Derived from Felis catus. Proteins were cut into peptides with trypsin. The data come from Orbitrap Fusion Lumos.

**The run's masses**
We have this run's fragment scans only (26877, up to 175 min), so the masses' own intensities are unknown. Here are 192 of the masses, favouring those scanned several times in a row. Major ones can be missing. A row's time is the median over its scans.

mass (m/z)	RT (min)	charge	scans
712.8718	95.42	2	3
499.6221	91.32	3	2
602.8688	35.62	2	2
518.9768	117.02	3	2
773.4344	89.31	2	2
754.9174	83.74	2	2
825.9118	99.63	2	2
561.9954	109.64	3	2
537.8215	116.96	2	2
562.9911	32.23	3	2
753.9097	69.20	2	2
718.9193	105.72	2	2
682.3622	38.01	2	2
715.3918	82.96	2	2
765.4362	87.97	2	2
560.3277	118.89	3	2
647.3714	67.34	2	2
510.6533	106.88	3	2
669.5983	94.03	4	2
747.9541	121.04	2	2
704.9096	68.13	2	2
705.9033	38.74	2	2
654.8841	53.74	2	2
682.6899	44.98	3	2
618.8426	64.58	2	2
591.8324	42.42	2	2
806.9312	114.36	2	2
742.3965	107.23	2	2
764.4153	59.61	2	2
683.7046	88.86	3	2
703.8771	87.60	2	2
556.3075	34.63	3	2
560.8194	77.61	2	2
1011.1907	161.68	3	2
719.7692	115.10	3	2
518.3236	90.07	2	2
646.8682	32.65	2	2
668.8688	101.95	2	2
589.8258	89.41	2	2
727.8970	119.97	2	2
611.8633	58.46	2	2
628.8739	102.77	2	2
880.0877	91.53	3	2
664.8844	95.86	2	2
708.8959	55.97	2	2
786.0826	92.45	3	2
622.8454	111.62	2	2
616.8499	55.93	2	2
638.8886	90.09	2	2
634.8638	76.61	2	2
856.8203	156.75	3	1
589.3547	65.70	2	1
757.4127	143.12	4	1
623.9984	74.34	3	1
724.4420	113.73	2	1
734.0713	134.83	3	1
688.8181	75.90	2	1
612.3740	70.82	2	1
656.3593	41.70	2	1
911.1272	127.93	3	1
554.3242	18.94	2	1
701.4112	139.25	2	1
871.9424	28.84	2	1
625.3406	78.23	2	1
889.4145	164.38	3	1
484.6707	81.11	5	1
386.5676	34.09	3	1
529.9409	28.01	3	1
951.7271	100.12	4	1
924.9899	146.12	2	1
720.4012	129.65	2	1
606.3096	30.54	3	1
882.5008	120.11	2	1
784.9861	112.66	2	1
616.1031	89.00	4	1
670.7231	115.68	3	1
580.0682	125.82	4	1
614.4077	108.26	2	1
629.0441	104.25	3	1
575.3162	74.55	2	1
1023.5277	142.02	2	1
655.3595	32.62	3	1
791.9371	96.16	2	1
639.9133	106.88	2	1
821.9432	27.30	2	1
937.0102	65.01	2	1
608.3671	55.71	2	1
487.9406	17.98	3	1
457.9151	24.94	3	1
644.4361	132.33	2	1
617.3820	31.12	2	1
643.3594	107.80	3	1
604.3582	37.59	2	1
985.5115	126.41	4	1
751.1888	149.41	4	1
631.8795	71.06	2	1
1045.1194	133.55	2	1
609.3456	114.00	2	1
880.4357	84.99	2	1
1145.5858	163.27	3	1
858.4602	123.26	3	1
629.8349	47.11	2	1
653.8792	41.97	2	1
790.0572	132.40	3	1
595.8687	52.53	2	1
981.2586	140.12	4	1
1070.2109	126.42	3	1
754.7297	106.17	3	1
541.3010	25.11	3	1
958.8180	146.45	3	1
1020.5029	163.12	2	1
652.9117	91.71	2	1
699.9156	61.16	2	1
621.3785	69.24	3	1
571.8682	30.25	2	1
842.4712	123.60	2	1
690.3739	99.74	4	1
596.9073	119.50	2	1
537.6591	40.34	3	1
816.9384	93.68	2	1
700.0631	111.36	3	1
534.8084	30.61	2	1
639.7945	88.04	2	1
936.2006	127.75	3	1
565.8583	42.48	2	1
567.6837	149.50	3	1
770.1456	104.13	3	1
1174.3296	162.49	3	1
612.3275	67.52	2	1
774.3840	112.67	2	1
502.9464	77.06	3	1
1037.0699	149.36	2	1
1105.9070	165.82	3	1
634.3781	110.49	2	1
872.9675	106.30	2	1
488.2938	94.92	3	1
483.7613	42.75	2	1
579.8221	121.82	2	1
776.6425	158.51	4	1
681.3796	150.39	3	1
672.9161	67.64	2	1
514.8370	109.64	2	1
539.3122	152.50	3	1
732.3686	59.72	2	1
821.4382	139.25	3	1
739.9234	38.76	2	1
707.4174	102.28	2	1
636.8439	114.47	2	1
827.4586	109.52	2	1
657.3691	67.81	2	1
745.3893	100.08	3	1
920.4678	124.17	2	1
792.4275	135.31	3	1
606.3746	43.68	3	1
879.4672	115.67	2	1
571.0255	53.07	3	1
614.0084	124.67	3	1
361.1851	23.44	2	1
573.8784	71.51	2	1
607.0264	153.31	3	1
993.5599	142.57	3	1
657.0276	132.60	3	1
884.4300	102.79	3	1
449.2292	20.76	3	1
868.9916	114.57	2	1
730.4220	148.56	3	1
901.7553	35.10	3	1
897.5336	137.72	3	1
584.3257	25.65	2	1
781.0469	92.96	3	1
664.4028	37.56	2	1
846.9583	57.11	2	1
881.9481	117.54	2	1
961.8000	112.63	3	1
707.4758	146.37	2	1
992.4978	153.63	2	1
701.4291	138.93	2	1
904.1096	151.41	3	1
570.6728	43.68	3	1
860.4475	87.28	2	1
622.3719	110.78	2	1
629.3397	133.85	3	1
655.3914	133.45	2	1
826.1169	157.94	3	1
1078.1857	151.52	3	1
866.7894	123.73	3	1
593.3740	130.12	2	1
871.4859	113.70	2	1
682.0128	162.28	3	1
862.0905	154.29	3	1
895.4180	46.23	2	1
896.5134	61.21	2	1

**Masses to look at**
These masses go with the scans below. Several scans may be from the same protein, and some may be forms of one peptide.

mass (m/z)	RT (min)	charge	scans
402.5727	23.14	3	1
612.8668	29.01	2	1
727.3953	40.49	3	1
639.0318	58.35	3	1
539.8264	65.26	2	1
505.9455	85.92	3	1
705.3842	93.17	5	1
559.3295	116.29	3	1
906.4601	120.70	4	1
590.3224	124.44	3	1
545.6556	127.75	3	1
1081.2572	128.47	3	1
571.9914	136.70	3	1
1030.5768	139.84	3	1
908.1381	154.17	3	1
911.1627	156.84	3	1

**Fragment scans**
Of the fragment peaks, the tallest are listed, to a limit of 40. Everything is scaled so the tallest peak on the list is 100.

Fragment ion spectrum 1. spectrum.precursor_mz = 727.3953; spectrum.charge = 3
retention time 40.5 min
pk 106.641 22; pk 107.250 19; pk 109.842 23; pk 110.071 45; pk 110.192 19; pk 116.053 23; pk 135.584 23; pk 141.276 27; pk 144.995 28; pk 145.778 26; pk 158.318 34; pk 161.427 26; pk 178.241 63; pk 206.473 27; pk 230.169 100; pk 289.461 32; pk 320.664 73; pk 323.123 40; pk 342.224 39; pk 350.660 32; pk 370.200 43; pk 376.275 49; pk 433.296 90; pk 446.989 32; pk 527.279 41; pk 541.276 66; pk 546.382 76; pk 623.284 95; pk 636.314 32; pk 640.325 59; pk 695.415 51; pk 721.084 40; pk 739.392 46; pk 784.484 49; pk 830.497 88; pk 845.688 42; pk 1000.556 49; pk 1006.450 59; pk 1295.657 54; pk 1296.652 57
Assignments: 376.275 is y1 +K(+229.16) | 433.296 is y2 +G | 546.382 is y3 +I | 342.224 is y4^2 +H | 784.484 is y5 +T | 1000.556 is y7 +DT | 640.325 is b4 | 320.664 is b4^2 | 739.392 is b5 +V | 370.200 is b5^2 | 541.276 is b8^2 +VEN | 110.071 is imm(H) | 230.169 is whole tag
Peptide: (+229.16)-DGTHVVENVDTTHIGK(+229.16) (99%)

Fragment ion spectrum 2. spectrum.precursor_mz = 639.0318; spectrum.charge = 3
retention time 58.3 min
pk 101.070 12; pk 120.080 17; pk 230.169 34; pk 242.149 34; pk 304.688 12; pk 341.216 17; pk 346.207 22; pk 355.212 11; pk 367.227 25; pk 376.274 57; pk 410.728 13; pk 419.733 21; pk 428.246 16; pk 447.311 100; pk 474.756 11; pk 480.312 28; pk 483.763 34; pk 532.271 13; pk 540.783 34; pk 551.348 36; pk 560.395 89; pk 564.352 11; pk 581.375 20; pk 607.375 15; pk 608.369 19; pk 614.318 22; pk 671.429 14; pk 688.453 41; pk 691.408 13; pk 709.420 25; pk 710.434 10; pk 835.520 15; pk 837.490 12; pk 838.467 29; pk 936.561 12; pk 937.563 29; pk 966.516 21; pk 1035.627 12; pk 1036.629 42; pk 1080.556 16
Assignments: 376.274 is y1 +K(+229.16) | 447.311 is y2 +A | 560.395 is y3 +L | 688.453 is y4 +Q | 835.520 is y5 +F | 367.227 is b1 +(+229.16)-H | 480.312 is b2 +L | 551.348 is b3 +A | 608.369 is b4 +G | 304.688 is b4^2 | 709.420 is b5 +T | 355.212 is b5^2 | 419.733 is b6^2 +E | 966.516 is b7 +Q | 483.763 is b7^2 | 1080.556 is b8 +N | 540.783 is b8^2 | 614.318 is b9^2 +F | 671.429 is y4-NH3 | 691.408 is b5-H2O | 346.207 is b5-H2O^2 | 410.728 is b6-H2O^2 | 474.756 is b7-H2O^2 | 532.271 is b8-NH3^2 | 242.149 is internal-QL | 101.070 is imm(Q) | 120.080 is imm(F) | 230.169 is whole tag | 710.434 is b5 13C
Peptide: (+229.16)-HLAGTEQNFQLAK(+229.16) (99%)

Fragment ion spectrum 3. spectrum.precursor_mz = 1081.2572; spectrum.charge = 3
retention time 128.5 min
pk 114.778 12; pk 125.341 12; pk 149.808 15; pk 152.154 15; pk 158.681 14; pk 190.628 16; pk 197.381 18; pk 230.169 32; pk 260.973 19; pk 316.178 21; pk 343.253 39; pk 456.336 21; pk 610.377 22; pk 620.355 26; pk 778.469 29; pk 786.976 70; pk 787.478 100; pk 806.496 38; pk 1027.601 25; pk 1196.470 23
Assignments: 610.377 is y3 +SFK(+229.16) | 806.496 is y5 +PV | 786.976 is y10^2 | 343.253 is b1 +(+229.16)-L | 456.336 is b2 +L | 1027.601 is b7 | 778.469 is y10-NH3^2 | 230.169 is whole tag | 787.478 is y10^2 13C
Peptide: (+229.16)-LLQLDSQPEGDEDPNTPK(+229.16)PVSFK(+229.16) (90%)

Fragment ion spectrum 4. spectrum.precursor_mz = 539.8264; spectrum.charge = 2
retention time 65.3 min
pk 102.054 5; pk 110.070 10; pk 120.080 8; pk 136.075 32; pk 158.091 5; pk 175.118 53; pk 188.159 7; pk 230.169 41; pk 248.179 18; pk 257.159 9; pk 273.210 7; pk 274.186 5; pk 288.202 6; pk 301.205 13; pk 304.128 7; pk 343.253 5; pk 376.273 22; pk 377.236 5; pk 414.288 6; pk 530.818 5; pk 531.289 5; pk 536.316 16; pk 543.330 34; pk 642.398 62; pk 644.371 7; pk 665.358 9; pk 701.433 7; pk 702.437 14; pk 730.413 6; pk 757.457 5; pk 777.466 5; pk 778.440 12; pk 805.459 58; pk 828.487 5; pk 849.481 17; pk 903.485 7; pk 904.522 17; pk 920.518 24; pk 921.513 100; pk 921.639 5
Assignments: 175.118 is y1 +R | 274.186 is y2 +V | 536.316 is y4 +VY | 665.358 is y5 +E | 778.440 is y6 +L | 301.205 is b1 +(+229.16)-A | 414.288 is b2 +L | 543.330 is b3 +E | 642.398 is b4 +V | 805.459 is b5 +Y | 904.522 is b6 +V | 158.091 is y1-NH3 | 257.159 is y2-NH3 | 273.210 is a1 | 777.466 is a5 | 530.818 is parent-H2O^2 | 102.054 is imm(E) | 136.075 is imm(Y) | 230.169 is whole tag
Peptide: (+229.16)-ALEVYVR (99%)

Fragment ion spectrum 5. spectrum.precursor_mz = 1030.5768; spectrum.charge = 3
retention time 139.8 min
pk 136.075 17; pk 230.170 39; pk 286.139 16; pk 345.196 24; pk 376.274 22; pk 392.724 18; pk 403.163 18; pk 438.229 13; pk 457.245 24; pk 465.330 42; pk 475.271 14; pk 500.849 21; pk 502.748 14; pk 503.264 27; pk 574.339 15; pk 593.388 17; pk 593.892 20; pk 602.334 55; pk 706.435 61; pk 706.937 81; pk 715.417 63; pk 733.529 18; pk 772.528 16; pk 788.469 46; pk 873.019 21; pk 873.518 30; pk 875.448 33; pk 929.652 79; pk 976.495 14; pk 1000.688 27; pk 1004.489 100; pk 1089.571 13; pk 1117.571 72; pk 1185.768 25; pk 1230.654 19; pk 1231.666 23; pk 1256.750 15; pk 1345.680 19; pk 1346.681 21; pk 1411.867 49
Assignments: 376.274 is y1 +K(+229.16) | 733.529 is y2 +K(+229.16) | 929.652 is y4 +PV | 465.330 is y4^2 | 1000.688 is y5 +A | 500.849 is y5^2 | 1185.768 is y7 +GQ | 593.388 is y7^2 | 1411.867 is y9 +PE | 706.435 is y9^2 | 873.019 is y12^2 +GLY | 345.196 is b1 +(+229.16)-D | 503.264 is b3 +GT | 602.334 is b4 +V | 715.417 is b5 +L | 875.448 is b6 +C(+57.02) | 1004.489 is b7 +E | 1117.571 is b8 +L | 1230.654 is b9 +I | 1345.680 is b10 +N(+0.98) | 475.271 is a3 | 574.339 is a4 | 976.495 is a7 | 1089.571 is a8 | 286.139 is internal-IN(+0.98)G | 403.163 is internal-LC(+57.02)E | 136.075 is imm(Y) | 230.170 is whole tag | 593.892 is y7^2 13C | 706.937 is y9^2 13C | 873.518 is y12^2 13C | 1231.666 is b9 13C | 1346.681 is b10 13C
Peptide: (+229.16)-DGTVLC(+57.02)ELIN(+0.98)GLYPEGQAPVK(+229.16)K(+229.16) (99%)

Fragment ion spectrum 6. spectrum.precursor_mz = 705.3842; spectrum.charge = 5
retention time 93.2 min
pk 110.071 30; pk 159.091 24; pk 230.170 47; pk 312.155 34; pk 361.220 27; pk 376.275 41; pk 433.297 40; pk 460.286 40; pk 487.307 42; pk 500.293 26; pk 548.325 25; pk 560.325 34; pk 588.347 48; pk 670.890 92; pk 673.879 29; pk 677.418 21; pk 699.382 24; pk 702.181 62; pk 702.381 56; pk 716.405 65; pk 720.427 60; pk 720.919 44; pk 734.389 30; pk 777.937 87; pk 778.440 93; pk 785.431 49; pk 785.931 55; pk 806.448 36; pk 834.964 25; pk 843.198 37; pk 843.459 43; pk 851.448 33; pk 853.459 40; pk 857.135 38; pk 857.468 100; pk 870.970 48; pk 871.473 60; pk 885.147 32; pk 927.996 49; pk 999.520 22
Assignments: 361.220 is y3 +VSR | 460.286 is y4 +V | 588.347 is y5 +Q | 716.405 is y6 +Q | 853.459 is y7 +H | 785.431 is y11^2 | 834.964 is y12^2 +V | 487.307 is b3 +(+229.16)-SGL | 500.293 is b8^2 | 670.890 is b11^2 +LVE | 720.427 is b12^2 +V | 777.937 is b13^2 +N(+0.98) | 806.448 is b14^2 +G | 870.970 is b15^2 +E | 927.996 is b16^2 +N | 857.135 is b20^3 | 699.382 is y6-NH3 | 548.325 is b9-NH3^2 | 110.071 is imm(H) | 230.170 is whole tag | 720.919 is b12^2 13C | 778.440 is b13^2 13C | 785.931 is y11^2 13C | 857.468 is b20^3 13C | 871.473 is b15^2 13C
Peptide: (+229.16)-SGLLAGDRLVEVN(+0.98)GENVEK(+229.16)ETHQQVVSR (98%)

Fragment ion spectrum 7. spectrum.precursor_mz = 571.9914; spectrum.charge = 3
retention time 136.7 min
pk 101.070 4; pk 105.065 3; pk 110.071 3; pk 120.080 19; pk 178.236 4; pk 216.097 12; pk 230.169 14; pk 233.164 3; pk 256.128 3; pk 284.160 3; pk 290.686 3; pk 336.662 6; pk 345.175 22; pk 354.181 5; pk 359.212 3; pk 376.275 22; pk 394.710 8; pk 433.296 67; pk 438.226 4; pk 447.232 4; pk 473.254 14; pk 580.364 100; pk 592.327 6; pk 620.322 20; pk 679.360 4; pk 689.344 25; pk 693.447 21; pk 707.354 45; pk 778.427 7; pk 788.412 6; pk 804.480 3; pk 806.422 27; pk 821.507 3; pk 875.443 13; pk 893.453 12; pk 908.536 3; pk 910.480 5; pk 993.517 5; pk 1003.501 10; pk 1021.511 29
Assignments: 376.275 is y1 +K(+229.16) | 433.296 is y2 +G | 580.364 is y3 +F | 290.686 is y3^2 | 693.447 is y4 +I | 821.507 is y5 +Q | 908.536 is y6 +S | 359.212 is b1 +(+229.16)-E | 473.254 is b2 +N | 620.322 is b3 +F | 707.354 is b4 +S | 806.422 is b5 +V | 893.453 is b6 +S | 1021.511 is b7 +Q | 804.480 is y5-NH3 | 689.344 is b4-H2O | 788.412 is b5-H2O | 875.443 is b6-H2O | 1003.501 is b7-H2O | 592.327 is a3 | 679.360 is a4 | 778.427 is a5 | 993.517 is a7 | 216.097 is internal-SQ | 101.070 is imm(Q) | 120.080 is imm(F) | 230.169 is whole tag
Peptide: (+229.16)-ENFSVSQIFGK(+229.16) (99%)

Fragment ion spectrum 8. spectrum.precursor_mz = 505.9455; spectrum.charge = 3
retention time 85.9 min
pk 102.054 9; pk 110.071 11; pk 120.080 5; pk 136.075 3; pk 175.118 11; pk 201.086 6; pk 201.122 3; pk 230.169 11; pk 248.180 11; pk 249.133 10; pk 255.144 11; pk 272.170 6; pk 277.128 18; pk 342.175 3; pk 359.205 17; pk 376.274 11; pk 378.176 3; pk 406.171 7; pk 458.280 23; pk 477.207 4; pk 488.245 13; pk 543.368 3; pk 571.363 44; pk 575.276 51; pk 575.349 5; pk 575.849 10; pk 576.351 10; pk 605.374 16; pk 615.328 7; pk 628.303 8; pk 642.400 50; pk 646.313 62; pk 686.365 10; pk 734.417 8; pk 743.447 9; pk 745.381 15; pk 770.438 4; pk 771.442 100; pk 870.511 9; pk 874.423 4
Assignments: 175.118 is y1 +R | 272.170 is y2 +P | 488.245 is y4 +ES | 575.276 is y5 +S | 646.313 is y6 +A | 745.381 is y7 +V | 874.423 is y8 +E | 458.280 is b2 +(+229.16)-EV | 571.363 is b3 +L | 642.400 is b4 +A | 771.442 is b5 +E | 870.511 is b6 +V | 255.144 is y2-NH3 | 342.175 is y3-NH3 | 628.303 is y6-H2O | 543.368 is a3 | 743.447 is a5 | 201.086 is internal-AE | 102.054 is imm(E) | 230.169 is whole tag
Peptide: (+229.16)-EVLAEVASESPR (99%)

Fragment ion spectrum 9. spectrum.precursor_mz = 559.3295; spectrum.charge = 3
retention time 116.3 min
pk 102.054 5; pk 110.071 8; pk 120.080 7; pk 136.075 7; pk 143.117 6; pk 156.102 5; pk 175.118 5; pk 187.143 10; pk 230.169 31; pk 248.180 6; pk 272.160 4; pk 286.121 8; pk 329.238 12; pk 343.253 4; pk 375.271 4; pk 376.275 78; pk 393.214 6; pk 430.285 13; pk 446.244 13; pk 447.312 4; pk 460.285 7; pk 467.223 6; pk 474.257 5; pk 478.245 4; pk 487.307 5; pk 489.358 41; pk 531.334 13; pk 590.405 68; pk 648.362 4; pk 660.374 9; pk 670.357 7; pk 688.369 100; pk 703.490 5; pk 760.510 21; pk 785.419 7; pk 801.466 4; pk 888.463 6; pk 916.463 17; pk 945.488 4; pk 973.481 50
Assignments: 376.275 is y1 +K(+229.16) | 489.358 is y2 +L | 590.405 is y3 +T | 703.490 is y4 +I | 760.510 is y5 +G | 329.238 is b1 +(+229.16)-V | 430.285 is b2 +T | 688.369 is b4 +EE | 785.419 is b5 +P | 916.463 is b6 +M | 973.481 is b7 +G | 670.357 is b4-H2O | 531.334 is a3 | 660.374 is a4 | 888.463 is a6 | 945.488 is a7 | 272.160 is internal-GIT | 286.121 is internal-PMG | 102.054 is imm(E) | 230.169 is whole tag
Peptide: (+229.16)-VTEEPMGITLK(+229.16) (99%)

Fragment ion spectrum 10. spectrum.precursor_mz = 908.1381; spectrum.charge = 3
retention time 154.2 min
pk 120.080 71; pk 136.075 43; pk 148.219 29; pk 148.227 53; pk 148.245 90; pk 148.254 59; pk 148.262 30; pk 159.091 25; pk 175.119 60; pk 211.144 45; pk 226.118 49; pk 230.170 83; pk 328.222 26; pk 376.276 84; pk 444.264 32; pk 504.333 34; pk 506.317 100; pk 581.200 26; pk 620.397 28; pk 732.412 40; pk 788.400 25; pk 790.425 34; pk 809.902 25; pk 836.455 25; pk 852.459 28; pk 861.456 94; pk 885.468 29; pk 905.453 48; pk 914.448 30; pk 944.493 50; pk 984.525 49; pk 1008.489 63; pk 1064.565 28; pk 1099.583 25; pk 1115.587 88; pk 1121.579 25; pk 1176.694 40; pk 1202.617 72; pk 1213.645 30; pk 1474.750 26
Assignments: 175.119 is y1 +R | 790.425 is y7 | 905.453 is y8 +D | 1115.587 is y10 +PI | 1202.617 is y11 +S | 506.317 is b2 +(+229.16)-IY | 732.412 is b4 +PE | 861.456 is b5 +E | 1008.489 is b6 +M(+15.99) | 1121.579 is b7 +I | 944.493 is b6-CH4SO | 136.075 is imm(Y) | 230.170 is whole tag
Peptide: (+229.16)-IYPEEM(+15.99)IQTGISPIDVMNSIAR (90%)

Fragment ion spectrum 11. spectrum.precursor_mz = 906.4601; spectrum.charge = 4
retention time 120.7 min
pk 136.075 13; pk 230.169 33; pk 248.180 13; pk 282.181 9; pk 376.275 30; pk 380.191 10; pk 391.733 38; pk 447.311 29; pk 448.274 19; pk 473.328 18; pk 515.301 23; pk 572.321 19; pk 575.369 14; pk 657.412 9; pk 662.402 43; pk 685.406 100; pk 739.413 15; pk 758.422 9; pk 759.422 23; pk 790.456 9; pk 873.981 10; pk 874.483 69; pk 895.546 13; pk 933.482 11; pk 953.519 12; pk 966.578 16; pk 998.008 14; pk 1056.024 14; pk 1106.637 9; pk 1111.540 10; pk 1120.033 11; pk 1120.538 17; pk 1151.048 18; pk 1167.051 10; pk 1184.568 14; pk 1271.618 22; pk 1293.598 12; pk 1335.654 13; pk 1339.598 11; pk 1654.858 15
Assignments: 376.275 is y1 +K(+229.16) | 447.311 is y2 +A | 575.369 is y3 +Q | 662.402 is y4 +S | 790.456 is y5 +Q | 953.519 is y6 +Y | 933.482 is y14^2 | 998.008 is y15^2 +E | 1120.033 is y17^2 +ED | 1184.568 is y18^2 +Q(+0.98) | 1293.598 is y20^2 +SM | 515.301 is b3 +(+229.16)-VAD | 572.321 is b4 +G | 685.406 is b5 +L | 895.546 is b7 +PL | 966.578 is b8 +A | 1151.048 is b20^2 | 1271.618 is b22^2 +LQ | 1335.654 is b23^2 +Q | 1111.540 is y17-NH3^2 | 1106.637 is b10-H2O | 657.412 is a5 | 282.181 is internal-PLA | 136.075 is imm(Y) | 230.169 is whole tag | 1120.538 is y17^2 13C
Peptide: (+229.16)-VADGLPLAASMQ(+0.98)EDEQSGRDLQQYQSQAK(+229.16) (70%); else (+229.16)-VADGLPLAASMQEDEQSGRDLQQYQSQAK(+229.16) with an M+1 precursor (20%)

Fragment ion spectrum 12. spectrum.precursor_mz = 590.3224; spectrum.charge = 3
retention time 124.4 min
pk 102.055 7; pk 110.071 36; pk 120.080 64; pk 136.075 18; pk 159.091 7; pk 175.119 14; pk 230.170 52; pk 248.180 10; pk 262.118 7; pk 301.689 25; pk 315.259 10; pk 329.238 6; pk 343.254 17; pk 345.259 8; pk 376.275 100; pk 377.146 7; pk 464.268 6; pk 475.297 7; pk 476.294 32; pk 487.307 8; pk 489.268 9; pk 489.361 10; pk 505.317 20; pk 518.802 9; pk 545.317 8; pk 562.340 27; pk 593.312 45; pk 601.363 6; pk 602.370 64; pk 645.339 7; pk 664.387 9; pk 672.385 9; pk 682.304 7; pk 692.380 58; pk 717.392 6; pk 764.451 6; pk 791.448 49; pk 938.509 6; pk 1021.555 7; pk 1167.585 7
Assignments: 376.275 is y1 +K(+229.16) | 505.317 is y2 +E | 602.370 is y3 +P | 301.689 is y3^2 | 717.392 is y4 +D | 464.268 is b2 +(+229.16)-SF | 593.312 is b3 +E | 692.380 is b4 +V | 791.448 is b5 +V | 938.509 is b6 +F | 1167.585 is b8 +ND | 487.307 is y2-H2O | 664.387 is a4 | 262.118 is internal-FN | 377.146 is internal-FND | 102.055 is imm(E) | 120.080 is imm(F) | 230.170 is whole tag
Peptide: (+229.16)-SFEVVFNDPEK(+229.16) (99%)

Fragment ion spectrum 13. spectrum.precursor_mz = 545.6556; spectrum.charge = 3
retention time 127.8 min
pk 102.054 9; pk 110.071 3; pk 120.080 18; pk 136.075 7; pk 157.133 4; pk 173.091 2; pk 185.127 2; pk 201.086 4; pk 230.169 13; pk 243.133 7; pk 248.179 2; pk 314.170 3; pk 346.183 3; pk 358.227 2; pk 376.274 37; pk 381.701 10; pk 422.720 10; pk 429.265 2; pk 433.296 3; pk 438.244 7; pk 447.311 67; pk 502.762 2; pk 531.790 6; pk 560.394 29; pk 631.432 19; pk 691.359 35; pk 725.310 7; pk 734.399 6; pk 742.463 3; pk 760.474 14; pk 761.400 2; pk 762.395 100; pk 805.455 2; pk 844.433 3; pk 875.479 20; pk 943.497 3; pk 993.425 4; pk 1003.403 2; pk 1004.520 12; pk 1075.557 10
Assignments: 376.274 is y1 +K(+229.16) | 447.311 is y2 +A | 560.394 is y3 +L | 631.432 is y4 +A | 760.474 is y5 +E | 358.227 is b1 +(+229.16)-Q | 429.265 is b2 +A | 691.359 is b4 +DF | 762.395 is b5 +A | 875.479 is b6 +I | 1004.520 is b7 +E | 1075.557 is b8 +A | 742.463 is y5-H2O | 734.399 is a5 | 157.133 is internal-AI-CO | 173.091 is internal-EA-CO | 185.127 is internal-AI | 201.086 is internal-EA | 243.133 is internal-IE | 314.170 is internal-AIE | 102.054 is imm(E) | 120.080 is imm(F) | 230.169 is whole tag
Peptide: (+229.16)-QADFAIEALAK(+229.16) (70%); else (+229.16)-QADFALEALAK(+229.16) (25%)

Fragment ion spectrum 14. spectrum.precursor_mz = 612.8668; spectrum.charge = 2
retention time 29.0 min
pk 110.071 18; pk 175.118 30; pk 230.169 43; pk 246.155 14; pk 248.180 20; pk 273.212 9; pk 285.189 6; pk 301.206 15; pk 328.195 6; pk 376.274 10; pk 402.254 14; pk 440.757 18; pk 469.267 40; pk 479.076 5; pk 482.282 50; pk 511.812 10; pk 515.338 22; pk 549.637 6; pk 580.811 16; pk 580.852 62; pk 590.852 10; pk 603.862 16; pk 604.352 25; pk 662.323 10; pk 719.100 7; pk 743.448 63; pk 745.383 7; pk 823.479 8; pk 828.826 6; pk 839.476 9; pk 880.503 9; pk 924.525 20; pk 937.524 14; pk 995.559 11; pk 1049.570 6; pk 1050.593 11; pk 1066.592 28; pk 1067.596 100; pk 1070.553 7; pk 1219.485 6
Assignments: 175.118 is y1 +R | 482.282 is y4 +HGI | 823.479 is y7 +LVE | 924.525 is y8 +T | 301.206 is b1 +(+229.16)-A | 402.254 is b2 +T | 515.338 is b3 +L | 743.448 is b5 +VE | 880.503 is b6 +H | 440.757 is b6^2 | 937.524 is b7 +G | 469.267 is b7^2 | 328.195 is y3-NH3 | 273.212 is a1 | 603.862 is parent-H2O^2 | 604.352 is parent-NH3^2 | 110.071 is imm(H) | 230.169 is whole tag
Peptide: (+229.16)-ATLVEHGIR (99%)

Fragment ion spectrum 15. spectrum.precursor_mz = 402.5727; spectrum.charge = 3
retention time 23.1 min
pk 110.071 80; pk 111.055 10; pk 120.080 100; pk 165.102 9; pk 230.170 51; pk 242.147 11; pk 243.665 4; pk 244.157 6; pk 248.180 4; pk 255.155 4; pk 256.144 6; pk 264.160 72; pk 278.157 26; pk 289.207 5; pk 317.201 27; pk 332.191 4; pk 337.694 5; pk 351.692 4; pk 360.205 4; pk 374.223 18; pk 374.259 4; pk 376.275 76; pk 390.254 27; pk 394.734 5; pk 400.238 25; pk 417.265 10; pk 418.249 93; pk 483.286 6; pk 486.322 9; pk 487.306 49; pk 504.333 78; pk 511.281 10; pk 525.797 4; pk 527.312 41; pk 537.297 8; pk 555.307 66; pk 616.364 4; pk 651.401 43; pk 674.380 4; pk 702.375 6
Assignments: 376.275 is y1 +K(+229.16) | 487.306 is y2-H2O | 244.157 is y2-H2O^2 | 230.170 is whole tag
Peptide: (+42.01)-MSLLTLEK(+229.16) (35%); else (+229.16)-GSIDVEK(+229.16) (25%); else none of these (40%)

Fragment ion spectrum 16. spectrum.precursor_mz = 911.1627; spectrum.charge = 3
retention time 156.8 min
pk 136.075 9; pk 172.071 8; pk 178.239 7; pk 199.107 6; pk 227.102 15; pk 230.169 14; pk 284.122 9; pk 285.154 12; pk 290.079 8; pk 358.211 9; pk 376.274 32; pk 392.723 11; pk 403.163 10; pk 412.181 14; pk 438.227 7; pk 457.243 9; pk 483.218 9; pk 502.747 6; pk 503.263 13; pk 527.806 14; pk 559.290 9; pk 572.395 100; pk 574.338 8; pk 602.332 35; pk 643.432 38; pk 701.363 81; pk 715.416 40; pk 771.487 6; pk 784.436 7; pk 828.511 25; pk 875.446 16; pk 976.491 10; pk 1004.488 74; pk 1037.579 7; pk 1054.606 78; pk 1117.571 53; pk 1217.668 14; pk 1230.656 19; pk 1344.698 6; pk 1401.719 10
Compared with scan 5, the neutral mass is about 358.24 Da lighter. Shared peaks include that scan's b3, b4, b5, b6, b7, b8, b9 and y1.
Assignments: 376.274 is y1 +K(+229.16) | 572.395 is y3 +PV | 643.432 is y4 +A | 771.487 is y5 +Q | 828.511 is y6 +G | 1054.606 is y8 +PE | 527.806 is y8^2 | 1217.668 is y9 +Y | 503.263 is b3 +(+229.16)-DGT | 602.332 is b4 +V | 715.416 is b5 +L | 875.446 is b6 +C(+57.02) | 1004.488 is b7 +E | 1117.571 is b8 +L | 1230.656 is b9 +I | 1344.698 is b10 +N | 1401.719 is b11 +G | 1037.579 is y8-NH3 | 574.338 is a4 | 976.491 is a7 | 172.071 is internal-NG | 199.107 is internal-PE-CO | 227.102 is internal-PE | 284.122 is internal-PEG | 285.154 is internal-ING | 290.079 is internal-C(+57.02)E | 403.163 is internal-LC(+57.02)E | 412.181 is internal-PEGQ | 483.218 is internal-PEGQA | 136.075 is imm(Y) | 230.169 is whole tag
Peptide: (+229.16)-DGTVLC(+57.02)ELINGLYPEGQAPVK(+229.16) (99%)

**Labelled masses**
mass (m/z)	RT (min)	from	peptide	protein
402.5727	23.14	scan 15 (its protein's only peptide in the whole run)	(+42.01)-MSLLTLEK(+229.16) (only a guess)	MSR1, if the peptide is right (rests on one peptide)
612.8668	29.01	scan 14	(+229.16)-ATLVEHGIR	ACACA
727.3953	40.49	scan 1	(+229.16)-DGTHVVENVDTTHIGK(+229.16)	F13A1
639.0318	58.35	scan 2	(+229.16)-HLAGTEQNFQLAK(+229.16)	FOLH1
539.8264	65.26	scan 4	(+229.16)-ALEVYVR	ACACA
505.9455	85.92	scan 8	(+229.16)-EVLAEVASESPR	SLC9A3R1
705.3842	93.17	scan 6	(+229.16)-SGLLAGDRLVEVN(+0.98)GENVEK(+229.16)ETHQQVVSR	SLC9A3R1
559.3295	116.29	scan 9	(+229.16)-VTEEPMGITLK(+229.16)	MPP1
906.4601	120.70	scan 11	(+229.16)-VADGLPLAASMQ(+0.98)EDEQSGRDLQQYQSQAK(+229.16) (modification uncertain)	SEC22B
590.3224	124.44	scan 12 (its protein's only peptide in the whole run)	(+229.16)-SFEVVFNDPEK(+229.16)	TXNIP (rests on one peptide)
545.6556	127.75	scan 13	(+229.16)-QADFAIEALAK(+229.16) (I or L uncertain)	MYH9
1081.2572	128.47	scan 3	(+229.16)-LLQLDSQPEGDEDPNTPK(+229.16)PVSFK(+229.16)	CAMP
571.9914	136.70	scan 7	(+229.16)-ENFSVSQIFGK(+229.16)	EPHX2
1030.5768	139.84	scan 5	(+229.16)-DGTVLC(+57.02)ELIN(+0.98)GLYPEGQAPVK(+229.16)K(+229.16)	TAGLN2
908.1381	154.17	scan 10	(+229.16)-IYPEEM(+15.99)IQTGISPIDVMNSIAR	ATP6V1B1
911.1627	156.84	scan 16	(+229.16)-DGTVLC(+57.02)ELINGLYPEGQAPVK(+229.16)	TAGLN2

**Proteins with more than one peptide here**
- Scans 4 and 14: 2 peptides of Acetyl-CoA carboxylase 1 (ACACA, A0ABI8ACI9). These scans cover residues 1188-1194 and 1356-1364 of its 2385 residues.
- Scans 5 and 16: 2 peptides of Transgelin (TAGLN2, A0ABI7XMM5). These scans cover residues 126-147 of its 267 residues.
- Scans 6 and 8: 2 peptides of Na(+)/H(+) exchange regulatory cofactor NHE-RF (SLC9A3R1, A0ABI8AF27). These scans cover residues 51-78 and 278-289 of its 366 residues.